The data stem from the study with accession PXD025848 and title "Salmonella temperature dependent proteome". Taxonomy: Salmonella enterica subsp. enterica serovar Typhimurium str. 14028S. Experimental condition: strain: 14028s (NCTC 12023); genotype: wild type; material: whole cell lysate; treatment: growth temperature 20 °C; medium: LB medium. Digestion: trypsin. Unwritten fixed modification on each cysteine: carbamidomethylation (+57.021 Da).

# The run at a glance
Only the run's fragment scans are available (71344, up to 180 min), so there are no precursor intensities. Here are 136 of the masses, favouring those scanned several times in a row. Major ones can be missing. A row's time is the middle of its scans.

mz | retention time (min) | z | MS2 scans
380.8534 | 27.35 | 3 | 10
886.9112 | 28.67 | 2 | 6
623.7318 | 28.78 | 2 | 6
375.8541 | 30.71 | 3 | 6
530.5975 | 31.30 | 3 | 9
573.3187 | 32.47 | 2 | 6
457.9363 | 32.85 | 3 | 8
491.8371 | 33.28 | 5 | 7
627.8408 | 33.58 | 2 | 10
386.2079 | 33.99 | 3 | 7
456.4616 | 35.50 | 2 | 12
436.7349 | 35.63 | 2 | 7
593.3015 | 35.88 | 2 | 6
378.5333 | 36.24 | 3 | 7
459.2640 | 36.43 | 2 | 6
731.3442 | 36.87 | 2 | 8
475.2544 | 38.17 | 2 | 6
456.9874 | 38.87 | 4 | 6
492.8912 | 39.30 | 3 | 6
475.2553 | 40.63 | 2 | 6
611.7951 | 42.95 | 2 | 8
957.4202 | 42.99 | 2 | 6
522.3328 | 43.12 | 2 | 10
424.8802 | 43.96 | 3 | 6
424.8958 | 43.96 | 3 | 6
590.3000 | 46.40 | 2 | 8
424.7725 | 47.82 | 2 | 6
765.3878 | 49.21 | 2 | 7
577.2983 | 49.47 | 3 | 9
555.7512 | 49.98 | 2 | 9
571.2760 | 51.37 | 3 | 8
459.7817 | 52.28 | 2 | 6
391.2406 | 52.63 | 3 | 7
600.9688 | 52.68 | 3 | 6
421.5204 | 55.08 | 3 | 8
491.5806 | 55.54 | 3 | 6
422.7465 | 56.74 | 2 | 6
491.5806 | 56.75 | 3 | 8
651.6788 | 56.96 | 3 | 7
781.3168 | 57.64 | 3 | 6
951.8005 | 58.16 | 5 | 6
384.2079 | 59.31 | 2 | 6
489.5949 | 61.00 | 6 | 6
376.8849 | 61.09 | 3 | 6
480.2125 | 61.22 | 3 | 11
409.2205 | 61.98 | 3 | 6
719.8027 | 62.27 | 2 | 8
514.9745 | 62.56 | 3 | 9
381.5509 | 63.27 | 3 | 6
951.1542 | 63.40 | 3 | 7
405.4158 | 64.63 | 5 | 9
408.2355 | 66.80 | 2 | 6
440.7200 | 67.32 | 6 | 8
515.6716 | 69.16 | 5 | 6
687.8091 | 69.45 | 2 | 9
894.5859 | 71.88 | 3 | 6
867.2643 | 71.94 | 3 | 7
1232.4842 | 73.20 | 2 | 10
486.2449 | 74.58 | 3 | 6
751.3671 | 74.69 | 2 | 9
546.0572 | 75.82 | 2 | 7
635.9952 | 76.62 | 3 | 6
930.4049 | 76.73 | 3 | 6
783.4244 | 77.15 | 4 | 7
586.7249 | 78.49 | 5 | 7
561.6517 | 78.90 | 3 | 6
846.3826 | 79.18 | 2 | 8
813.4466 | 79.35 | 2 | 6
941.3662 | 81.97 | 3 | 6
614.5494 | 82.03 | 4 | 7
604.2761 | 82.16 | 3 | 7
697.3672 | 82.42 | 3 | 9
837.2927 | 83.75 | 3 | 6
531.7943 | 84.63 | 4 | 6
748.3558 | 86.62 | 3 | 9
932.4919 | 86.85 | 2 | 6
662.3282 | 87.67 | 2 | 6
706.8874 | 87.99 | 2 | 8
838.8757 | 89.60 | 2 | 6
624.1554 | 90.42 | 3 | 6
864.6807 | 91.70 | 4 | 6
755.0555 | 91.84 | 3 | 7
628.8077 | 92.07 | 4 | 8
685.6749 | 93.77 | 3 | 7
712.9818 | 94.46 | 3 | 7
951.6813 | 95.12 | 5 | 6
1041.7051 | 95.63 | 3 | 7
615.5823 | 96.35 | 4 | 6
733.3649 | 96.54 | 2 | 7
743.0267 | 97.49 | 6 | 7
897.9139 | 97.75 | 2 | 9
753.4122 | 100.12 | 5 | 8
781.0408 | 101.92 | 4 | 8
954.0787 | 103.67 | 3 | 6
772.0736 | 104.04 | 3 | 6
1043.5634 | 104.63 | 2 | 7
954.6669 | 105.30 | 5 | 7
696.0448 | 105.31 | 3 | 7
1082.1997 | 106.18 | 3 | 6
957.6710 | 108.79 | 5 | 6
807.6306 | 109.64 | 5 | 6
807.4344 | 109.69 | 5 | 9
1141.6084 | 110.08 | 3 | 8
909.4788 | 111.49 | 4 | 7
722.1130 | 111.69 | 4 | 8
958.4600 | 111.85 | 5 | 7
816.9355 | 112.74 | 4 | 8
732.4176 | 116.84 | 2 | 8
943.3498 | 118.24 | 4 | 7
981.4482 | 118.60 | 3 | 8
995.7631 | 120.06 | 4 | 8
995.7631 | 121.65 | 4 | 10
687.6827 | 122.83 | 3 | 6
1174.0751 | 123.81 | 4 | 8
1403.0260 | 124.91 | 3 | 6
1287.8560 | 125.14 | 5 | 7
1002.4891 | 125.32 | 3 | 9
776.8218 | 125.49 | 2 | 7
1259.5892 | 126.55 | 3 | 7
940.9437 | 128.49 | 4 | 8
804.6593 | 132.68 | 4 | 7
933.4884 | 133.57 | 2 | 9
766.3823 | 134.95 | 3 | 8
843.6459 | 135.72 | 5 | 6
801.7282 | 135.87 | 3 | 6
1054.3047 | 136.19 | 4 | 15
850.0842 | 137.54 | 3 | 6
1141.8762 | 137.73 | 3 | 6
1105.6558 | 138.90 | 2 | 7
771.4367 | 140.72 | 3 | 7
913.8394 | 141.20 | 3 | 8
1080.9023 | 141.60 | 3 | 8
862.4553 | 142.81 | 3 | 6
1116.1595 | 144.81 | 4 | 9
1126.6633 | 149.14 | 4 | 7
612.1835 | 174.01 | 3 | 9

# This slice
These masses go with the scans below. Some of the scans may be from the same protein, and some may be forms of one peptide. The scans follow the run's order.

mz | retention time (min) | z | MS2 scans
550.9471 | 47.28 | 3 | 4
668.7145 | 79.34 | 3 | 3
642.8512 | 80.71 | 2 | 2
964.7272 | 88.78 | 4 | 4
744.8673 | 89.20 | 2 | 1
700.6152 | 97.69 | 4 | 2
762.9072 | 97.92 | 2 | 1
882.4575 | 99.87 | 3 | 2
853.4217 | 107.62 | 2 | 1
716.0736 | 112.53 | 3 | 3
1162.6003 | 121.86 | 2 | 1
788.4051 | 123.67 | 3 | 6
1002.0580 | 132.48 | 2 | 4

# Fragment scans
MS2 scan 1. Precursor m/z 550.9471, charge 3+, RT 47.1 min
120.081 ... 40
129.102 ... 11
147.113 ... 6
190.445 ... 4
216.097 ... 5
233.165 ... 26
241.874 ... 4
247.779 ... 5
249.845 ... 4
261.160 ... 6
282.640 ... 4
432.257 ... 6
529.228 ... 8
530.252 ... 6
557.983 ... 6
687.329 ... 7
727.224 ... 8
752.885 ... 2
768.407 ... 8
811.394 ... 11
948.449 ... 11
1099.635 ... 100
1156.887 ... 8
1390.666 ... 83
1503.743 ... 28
Labelled peaks: 147.113: y1; 432.257: y3; 811.394: y6; 948.449: y7; 1390.666: y11; 1503.743: y12; 261.160: b2; 129.102: y1-18; 530.252: y4-17; 687.329: y11-17^2; 233.165: a2; 216.097: internal TN; 120.081: imm F
Best candidate: FLTNVQHTYDREK 0.99
Protein: Periplasmic trehalase (treA, Q8ZP20)

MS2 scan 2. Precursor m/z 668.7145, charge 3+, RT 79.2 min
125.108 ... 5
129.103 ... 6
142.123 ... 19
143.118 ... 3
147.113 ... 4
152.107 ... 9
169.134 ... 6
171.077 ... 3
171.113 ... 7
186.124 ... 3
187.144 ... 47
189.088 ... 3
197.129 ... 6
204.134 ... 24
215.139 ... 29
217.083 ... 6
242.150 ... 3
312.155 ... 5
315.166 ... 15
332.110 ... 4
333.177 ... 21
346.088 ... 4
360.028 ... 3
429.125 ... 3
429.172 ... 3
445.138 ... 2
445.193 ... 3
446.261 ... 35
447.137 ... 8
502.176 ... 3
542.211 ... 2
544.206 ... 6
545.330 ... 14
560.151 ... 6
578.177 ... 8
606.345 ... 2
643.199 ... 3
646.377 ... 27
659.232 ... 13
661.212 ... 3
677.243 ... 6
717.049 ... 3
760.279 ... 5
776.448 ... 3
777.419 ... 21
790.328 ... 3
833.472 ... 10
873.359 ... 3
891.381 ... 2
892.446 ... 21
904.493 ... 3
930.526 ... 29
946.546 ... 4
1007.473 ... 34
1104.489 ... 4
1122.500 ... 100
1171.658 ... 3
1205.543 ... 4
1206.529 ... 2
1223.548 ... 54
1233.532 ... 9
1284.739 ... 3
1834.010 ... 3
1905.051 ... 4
Labelled peaks: 147.113: y1; 606.345: y6; 776.448: y8; 930.526: y10; 1834.010: y19; 1905.051: y20; 171.113: b2; 242.150: b3; 946.546: b10; 1171.658: b12; 129.103: y1-18; 777.419: b17-17^2; 143.118: a2
Best candidate: VAAAAQAHLLQPGGLATTSVK 0.90
Protein: Periplasmic trehalase (treA, Q8ZP20)
Looks chimeric with: LTDDDMTVIEGK/2 at m/z 668.82, with 204.134: y2; 215.139: b2; 333.177: y3; 445.193: b4; 446.261: y4; 545.330: y5; 646.377: y6; 891.381: b8; 892.446: y8; 1007.473: y9; 1122.500: y10; 1223.548: y11

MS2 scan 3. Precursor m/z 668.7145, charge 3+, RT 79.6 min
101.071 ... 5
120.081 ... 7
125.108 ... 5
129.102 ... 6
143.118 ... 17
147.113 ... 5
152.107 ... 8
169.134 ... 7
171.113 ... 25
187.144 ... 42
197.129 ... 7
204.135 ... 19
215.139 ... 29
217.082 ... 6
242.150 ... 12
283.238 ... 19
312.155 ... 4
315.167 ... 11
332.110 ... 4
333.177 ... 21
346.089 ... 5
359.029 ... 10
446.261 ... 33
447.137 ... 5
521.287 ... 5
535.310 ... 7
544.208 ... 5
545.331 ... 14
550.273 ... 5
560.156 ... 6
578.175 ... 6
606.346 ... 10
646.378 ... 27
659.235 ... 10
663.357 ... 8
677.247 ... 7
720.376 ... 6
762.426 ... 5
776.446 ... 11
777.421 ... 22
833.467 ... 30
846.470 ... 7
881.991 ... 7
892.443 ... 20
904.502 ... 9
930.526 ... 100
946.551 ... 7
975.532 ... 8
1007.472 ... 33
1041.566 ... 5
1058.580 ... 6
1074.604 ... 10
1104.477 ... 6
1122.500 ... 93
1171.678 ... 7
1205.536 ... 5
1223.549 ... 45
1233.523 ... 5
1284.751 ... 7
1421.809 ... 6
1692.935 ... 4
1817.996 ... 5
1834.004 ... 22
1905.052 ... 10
Same precursor as scan 2 and at about the same time. The peaks in common include scan 2's b3, b10, y1, y6, y8, y10, y19 and y20.
Labelled peaks: 147.113: y1; 535.310: y5; 606.346: y6; 776.446: y8; 930.526: y10; 1058.580: y11; 1284.751: y13; 1421.809: y14; 846.470: y17^2; 881.991: y18^2; 1834.004: y19; 1905.052: y20; 171.113: b2; 242.150: b3; 720.376: b8; 833.467: b9; 946.551: b10; 1074.604: b11; 129.102: y1-18; 1041.566: y11-17; 521.287: y11-17^2; 777.421: b17-17^2; 143.118: a2; 101.071: imm Q
Best candidate: VAAAAQAHLLQPGGLATTSVK 0.99
Protein: Periplasmic trehalase (treA, Q8ZP20)
Looks chimeric with: LTDDDMTVIEGK/2 at m/z 668.82, with 204.135: y2; 215.139: b2; 333.177: y3; 446.261: y4; 545.331: y5; 646.378: y6; 892.443: y8; 1007.472: y9; 1122.500: y10; 1223.549: y11

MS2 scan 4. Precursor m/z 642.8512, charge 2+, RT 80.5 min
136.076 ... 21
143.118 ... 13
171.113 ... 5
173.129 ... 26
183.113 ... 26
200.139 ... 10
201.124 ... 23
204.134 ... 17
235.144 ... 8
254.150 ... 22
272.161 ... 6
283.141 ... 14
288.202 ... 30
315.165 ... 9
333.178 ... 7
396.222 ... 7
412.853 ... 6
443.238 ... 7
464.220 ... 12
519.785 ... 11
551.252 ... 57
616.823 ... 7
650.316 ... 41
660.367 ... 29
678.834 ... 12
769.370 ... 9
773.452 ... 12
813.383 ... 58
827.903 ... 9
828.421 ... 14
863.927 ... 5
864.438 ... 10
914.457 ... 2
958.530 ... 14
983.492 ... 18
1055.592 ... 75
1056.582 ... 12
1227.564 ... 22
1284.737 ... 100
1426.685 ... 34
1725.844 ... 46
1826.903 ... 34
Labelled peaks: 288.202: y2; 660.367: y6; 773.452: y7; 958.530: y9; 1055.592: y10; 519.785: y10-17^2
Best candidate: ASAPGQISVADLR 0.90
Protein: 3-dehydroquinate dehydratase (aroD, P58687)
Looks chimeric with: VTAVEAKEDGIYVSMEGK/3 at m/z 642.66, with 201.124: b2; 204.134: y2; 272.161: b3; 333.178: y3; 464.220: y4; 551.252: y5; 650.316: y6; 813.383: y7; 983.492: y9; 1426.685: y13; 1725.844: y16

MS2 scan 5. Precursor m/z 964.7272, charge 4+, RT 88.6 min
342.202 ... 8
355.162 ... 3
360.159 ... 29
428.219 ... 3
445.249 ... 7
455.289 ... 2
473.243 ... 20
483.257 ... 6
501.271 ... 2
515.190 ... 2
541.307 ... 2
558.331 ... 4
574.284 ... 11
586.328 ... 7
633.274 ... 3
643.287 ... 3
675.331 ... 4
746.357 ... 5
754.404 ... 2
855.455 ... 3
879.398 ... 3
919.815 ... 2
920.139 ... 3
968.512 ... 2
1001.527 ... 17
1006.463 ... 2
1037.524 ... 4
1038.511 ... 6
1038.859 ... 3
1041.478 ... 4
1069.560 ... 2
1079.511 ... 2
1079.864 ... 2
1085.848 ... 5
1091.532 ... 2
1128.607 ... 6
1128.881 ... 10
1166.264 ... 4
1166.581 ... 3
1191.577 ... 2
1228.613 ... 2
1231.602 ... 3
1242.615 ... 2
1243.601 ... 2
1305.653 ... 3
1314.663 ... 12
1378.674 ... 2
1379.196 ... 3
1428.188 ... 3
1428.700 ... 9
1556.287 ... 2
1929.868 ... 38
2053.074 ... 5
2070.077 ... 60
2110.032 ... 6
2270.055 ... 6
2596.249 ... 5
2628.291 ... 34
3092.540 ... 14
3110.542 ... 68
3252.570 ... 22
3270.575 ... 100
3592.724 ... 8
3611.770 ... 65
Labelled peaks: 574.284: y6; 675.331: y7; 1001.527: y10; 501.271: y10^2; 2070.077: y21; 1128.607: y23^2; 2628.291: y26; 1314.663: y26^2; 3110.542: y30; 1037.524: y30^3; 3270.575: y31; 1166.264: y33^3; 3611.770: y34; 360.159: b3; 473.243: b4; 586.328: b5; 746.357: b6; 1228.613: b10; 2596.249: b23; 1428.188: b26^2; 2053.074: y21-17; 1305.653: y26-18^2; 3092.540: y30-18; 3252.570: y31-18; 445.249: a4; 558.331: a5; 342.202: internal LDL; 355.162: internal PQE; 455.289: internal LDLI; 483.257: internal PQEK; 515.190: internal CPQE; 1428.700: b26^2 M+1
Best candidate: MLDLICPQEKPCDSVPSTRPASLSATPTKTPSAATQ 0.90
Protein: Periplasmic trehalase (treA, Q8ZP20)

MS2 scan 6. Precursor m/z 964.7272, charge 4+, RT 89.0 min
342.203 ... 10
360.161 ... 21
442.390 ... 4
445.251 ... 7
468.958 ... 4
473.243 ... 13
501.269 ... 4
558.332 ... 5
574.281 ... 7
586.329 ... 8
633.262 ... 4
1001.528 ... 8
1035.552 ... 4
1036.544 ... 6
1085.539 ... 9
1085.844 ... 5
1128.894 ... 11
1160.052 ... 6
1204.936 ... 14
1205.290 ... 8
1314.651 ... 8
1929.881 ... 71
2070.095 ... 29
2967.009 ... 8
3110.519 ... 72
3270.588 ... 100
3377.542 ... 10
The same precursor as scan 5 and at about the same time. Shared peaks include that scan's b5, y6, y10, y10^2, y21, y26^2, y30 and y31.
Labelled peaks: 574.281: y6; 1001.528: y10; 501.269: y10^2; 2070.095: y21; 1035.552: y21^2; 1314.651: y26^2; 3110.519: y30; 3270.588: y31; 360.161: b3; 473.243: b4; 586.329: b5; 1085.539: y11-17; 445.251: a4; 558.332: a5; 342.203: internal LDL
Best candidate: MLDLICPQEKPCDSVPSTRPASLSATPTKTPSAATQ 0.60
Protein: Periplasmic trehalase (treA, Q8ZP20), if the peptide is right

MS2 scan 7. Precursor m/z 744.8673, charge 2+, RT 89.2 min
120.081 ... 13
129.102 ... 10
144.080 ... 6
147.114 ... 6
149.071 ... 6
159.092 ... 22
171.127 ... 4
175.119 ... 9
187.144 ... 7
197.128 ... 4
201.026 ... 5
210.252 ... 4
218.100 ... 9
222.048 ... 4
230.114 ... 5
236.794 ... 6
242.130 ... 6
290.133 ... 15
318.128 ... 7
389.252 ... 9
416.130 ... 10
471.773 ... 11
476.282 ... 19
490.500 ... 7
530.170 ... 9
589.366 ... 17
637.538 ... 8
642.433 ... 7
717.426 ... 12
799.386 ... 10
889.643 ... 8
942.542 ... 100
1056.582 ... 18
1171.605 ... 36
Labelled peaks: 175.119: y1; 389.252: y3; 476.282: y4; 589.366: y5; 717.426: y6; 942.542: y8; 471.773: y8^2; 1056.582: y9; 1171.605: y10; 318.128: b2; 530.170: b4-17; 290.133: a2; 159.092: imm W
Best candidate: WMDNPQQLSTIR 0.99
Protein: Periplasmic trehalase (treA, Q8ZP20)

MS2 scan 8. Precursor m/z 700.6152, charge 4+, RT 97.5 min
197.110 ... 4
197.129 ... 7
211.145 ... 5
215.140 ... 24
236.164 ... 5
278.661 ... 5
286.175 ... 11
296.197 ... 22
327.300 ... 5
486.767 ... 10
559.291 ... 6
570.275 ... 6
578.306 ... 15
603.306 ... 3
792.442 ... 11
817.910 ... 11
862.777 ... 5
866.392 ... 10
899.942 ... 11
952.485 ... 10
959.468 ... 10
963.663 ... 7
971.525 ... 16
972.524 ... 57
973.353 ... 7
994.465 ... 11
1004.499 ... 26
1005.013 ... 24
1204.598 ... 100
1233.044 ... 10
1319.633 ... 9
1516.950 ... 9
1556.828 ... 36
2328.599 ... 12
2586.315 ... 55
Labelled peaks: 866.392: y7; 994.465: y8; 1204.598: y10; 1319.633: y11; 817.910: y14^2; 1004.499: y17^2; 215.140: b2; 286.175: b3; 792.442: b8; 197.129: b2-18
Best candidate: TLAAVAHQPLYTTLDPLQSMSREEK 0.90
Protein: Protease TldD (tldD, A0A0F6B7G0)

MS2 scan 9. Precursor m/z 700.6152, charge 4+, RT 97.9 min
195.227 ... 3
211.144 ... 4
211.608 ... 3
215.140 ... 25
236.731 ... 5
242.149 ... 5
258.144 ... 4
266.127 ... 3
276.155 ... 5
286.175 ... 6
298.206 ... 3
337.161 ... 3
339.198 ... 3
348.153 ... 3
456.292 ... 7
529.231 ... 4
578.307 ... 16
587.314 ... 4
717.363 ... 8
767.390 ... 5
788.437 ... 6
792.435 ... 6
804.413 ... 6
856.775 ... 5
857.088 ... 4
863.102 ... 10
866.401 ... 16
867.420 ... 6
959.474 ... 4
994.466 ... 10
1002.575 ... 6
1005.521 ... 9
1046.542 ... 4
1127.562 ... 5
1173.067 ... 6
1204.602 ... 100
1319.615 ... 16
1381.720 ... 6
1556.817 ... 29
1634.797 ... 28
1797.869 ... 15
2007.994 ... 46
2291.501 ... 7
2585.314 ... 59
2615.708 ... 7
Same precursor as scan 8 and at about the same time. Shared peaks include that scan's b2, b3, b8, y7, y8, y10 and y11.
Labelled peaks: 276.155: y2; 866.401: y7; 994.466: y8; 1204.602: y10; 1319.615: y11; 767.390: y13^2; 1634.797: y14; 1797.869: y15; 2007.994: y17; 2585.314: y23; 215.140: b2; 286.175: b3; 792.435: b8; 1002.575: b10; 258.144: y2-18; 339.198: b4-18; 211.144: internal PL; 242.149: internal LQ; 266.127: internal HQ; 337.161: internal AHQ
Best candidate: TLAAVAHQPLYTTLDPLQSMSREEK 0.90
Protein: Protease TldD (tldD, A0A0F6B7G0)

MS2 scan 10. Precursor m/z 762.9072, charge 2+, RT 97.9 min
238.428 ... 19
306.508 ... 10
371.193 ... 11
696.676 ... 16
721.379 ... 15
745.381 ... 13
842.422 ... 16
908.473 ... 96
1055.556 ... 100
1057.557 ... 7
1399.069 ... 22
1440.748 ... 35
Labelled peaks: 908.473: y10; 1055.556: y11; 371.193: b4
Best candidate: LAGEVFGSAATFGAVK 0.60
Protein: 3-dehydroquinate dehydratase (aroD, P58687), if the peptide is right

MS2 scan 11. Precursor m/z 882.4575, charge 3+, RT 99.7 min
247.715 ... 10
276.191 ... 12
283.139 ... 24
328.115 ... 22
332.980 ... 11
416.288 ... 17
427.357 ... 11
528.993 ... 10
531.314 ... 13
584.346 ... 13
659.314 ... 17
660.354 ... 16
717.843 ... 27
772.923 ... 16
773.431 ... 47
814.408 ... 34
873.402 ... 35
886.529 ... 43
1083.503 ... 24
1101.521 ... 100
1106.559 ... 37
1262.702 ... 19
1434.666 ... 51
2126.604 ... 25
Labelled peaks: 416.288: y4; 531.314: y5; 660.354: y6; 886.529: y8; 1262.702: y11; 772.923: y14^2; 814.408: b8; 1101.521: b11; 1083.503: b11-18; 283.139: internal PGQ; 659.314: internal PGQYNV
Best candidate: RGSVAIDDEGTPGQYNVLIEN(deam)GVLK 0.90
Protein: Protease TldD (tldD, A0A0F6B7G0)

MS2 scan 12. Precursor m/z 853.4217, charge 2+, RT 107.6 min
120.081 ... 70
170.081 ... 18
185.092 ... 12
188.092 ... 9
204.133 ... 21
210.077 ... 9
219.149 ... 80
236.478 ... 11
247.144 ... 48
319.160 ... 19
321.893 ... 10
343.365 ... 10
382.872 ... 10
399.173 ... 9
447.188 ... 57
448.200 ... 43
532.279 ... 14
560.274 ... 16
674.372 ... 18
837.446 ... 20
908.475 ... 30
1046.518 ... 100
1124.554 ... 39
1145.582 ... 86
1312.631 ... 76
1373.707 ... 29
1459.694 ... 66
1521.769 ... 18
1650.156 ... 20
Labelled peaks: 204.133: y2; 319.160: y3; 448.200: y4; 674.372: y6; 837.446: y7; 908.475: y8; 1124.554: y10; 1312.631: y12; 1459.694: y13; 247.144: b2; 219.149: a2; 120.081: imm F
Best candidate: FVFSTSEAYLIEN(deam)GK 0.99
Protein: Protease TldD (tldD, A0A0F6B7G0)

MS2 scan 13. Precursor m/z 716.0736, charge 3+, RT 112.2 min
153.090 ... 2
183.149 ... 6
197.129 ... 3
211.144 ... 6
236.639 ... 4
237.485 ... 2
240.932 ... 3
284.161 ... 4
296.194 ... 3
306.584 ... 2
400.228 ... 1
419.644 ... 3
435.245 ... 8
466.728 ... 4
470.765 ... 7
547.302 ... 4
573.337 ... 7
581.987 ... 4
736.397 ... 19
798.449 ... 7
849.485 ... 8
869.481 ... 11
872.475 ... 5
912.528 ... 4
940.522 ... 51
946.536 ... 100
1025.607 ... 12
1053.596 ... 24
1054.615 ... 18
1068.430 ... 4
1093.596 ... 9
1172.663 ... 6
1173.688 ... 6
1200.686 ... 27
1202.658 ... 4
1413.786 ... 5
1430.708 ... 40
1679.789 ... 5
Labelled peaks: 573.337: y6; 736.397: y7; 849.485: y8; 946.536: y9; 1093.596: y10; 547.302: y10^2; 798.449: b7; 869.481: b8; 435.245: b8^2; 940.522: b9; 470.765: b9^2; 1053.596: b10; 1200.686: b11; 912.528: a9; 1025.607: a10; 183.149: internal PL-28; 211.144: internal PL
Best candidate: IRDQLTAAALFPLYVNAAAK 0.90
Protein: Periplasmic trehalase (treA, Q8ZP20)

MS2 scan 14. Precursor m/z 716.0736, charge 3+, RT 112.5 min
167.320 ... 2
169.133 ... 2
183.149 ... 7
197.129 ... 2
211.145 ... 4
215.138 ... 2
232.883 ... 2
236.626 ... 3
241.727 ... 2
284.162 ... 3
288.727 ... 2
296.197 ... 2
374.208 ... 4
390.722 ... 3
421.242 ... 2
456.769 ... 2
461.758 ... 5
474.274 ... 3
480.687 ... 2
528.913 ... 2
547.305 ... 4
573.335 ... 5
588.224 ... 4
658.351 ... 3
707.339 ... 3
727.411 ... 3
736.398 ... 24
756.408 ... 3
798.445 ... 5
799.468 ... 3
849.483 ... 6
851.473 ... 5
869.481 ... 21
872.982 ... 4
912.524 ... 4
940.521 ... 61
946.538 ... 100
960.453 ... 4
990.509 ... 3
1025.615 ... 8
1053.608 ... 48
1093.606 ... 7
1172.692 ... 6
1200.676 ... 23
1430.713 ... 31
Same precursor as scan 13 and at about the same time. Recurring here: that scan's b10, b11, y6, y7, y8, y9, y10 and y10^2.
Labelled peaks: 573.335: y6; 736.398: y7; 849.483: y8; 946.538: y9; 1093.606: y10; 547.305: y10^2; 727.411: b6; 798.445: b7; 869.481: b8; 940.521: b9; 1053.608: b10; 1200.676: b11; 872.982: y17-17^2; 390.722: b7-18^2; 851.473: b8-18; 461.758: b9-18^2; 912.524: a9; 1025.615: a10; 183.149: internal PL-28; 197.129: internal LT-18; 211.145: internal PL; 215.138: internal LT; 374.208: internal PLY
Best candidate: IRDQLTAAALFPLYVNAAAK 0.99
Protein: Periplasmic trehalase (treA, Q8ZP20)

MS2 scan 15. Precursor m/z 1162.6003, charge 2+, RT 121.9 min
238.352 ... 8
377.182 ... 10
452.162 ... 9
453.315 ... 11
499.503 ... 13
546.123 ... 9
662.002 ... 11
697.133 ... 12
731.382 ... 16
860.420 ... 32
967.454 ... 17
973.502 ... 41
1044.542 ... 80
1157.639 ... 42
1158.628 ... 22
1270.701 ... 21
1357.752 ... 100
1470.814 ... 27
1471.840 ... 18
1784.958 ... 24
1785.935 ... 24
Labelled peaks: 731.382: y7; 860.420: y8; 973.502: y9; 1044.542: y10; 1157.639: y11; 1270.701: y12; 1357.752: y13; 1470.814: y14; 1784.958: y17; 377.182: b4; 967.454: b9
Best candidate: TGFAYADQISLLALEQSAQAAR 0.90
Protein: Protease TldD (tldD, A0A0F6B7G0)

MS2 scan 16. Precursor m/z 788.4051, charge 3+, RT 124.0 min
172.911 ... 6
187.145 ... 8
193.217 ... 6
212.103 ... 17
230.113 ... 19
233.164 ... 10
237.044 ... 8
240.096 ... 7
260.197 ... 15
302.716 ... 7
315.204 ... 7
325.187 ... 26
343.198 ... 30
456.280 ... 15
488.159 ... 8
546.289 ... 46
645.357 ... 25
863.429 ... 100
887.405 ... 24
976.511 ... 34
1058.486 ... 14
Labelled peaks: 260.197: y2; 546.289: y5; 645.357: y6; 863.429: y8; 976.511: y9; 230.113: b3; 343.198: b4; 456.280: b5; 212.103: b3-18; 325.187: b4-18; 315.204: a4
Best candidate: GATLIGSGIETMQQISMVGNDLK 0.90
Protein: Protease TldD (tldD, A0A0F6B7G0)

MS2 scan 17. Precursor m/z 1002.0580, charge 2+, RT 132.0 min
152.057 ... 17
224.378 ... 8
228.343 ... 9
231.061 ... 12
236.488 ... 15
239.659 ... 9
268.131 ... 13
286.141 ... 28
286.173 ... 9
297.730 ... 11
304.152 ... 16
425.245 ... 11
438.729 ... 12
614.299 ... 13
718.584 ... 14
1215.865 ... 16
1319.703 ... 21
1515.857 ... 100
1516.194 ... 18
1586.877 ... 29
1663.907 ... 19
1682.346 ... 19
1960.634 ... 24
Labelled peaks: 1319.703: y11; 1515.857: y13; 1586.877: y14; 304.152: b3; 286.141: b3-18
Best candidate: TTTIAPVDLNALLYQLEK 0.60
Protein: Periplasmic trehalase (treA, Q8ZP20), if the peptide is right

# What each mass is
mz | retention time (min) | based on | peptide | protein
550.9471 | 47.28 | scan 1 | FLTNVQHTYDREK | treA
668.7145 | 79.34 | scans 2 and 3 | VAAAAQAHLLQPGGLATTSVK | treA
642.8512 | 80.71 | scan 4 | ASAPGQISVADLR | aroD
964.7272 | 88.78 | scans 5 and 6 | MLDLICPQEKPCDSVPSTRPASLSATPTKTPSAATQ | treA
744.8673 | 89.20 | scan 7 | WMDNPQQLSTIR | treA
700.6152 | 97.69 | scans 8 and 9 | TLAAVAHQPLYTTLDPLQSMSREEK | tldD
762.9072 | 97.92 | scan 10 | LAGEVFGSAATFGAVK (uncertain) | aroD, if the peptide is right
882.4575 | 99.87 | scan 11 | RGSVAIDDEGTPGQYNVLIEN(deam)GVLK | tldD
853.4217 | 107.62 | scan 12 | FVFSTSEAYLIEN(deam)GK | tldD
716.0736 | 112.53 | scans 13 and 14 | IRDQLTAAALFPLYVNAAAK | treA
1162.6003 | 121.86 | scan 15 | TGFAYADQISLLALEQSAQAAR | tldD
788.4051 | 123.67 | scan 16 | GATLIGSGIETMQQISMVGNDLK | tldD
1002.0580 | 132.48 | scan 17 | TTTIAPVDLNALLYQLEK (uncertain) | treA, if the peptide is right

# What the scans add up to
- Scans 1, 2, 3, 5, 7, 13 and 14: 5 peptides of Periplasmic trehalase (treA, Q8ZP20). These scans cover residues 324-335, 404-423, 429-449, 487-499 and 535-570 of its 570 residues. Scans 6 and 17 may belong here too.
- Scans 8, 9, 11, 12, 15 and 16: 5 peptides of Protease TldD (tldD, A0A0F6B7G0). These scans cover residues 76-97, 110-134, 306-330, 403-417 and 424-446 of its 481 residues.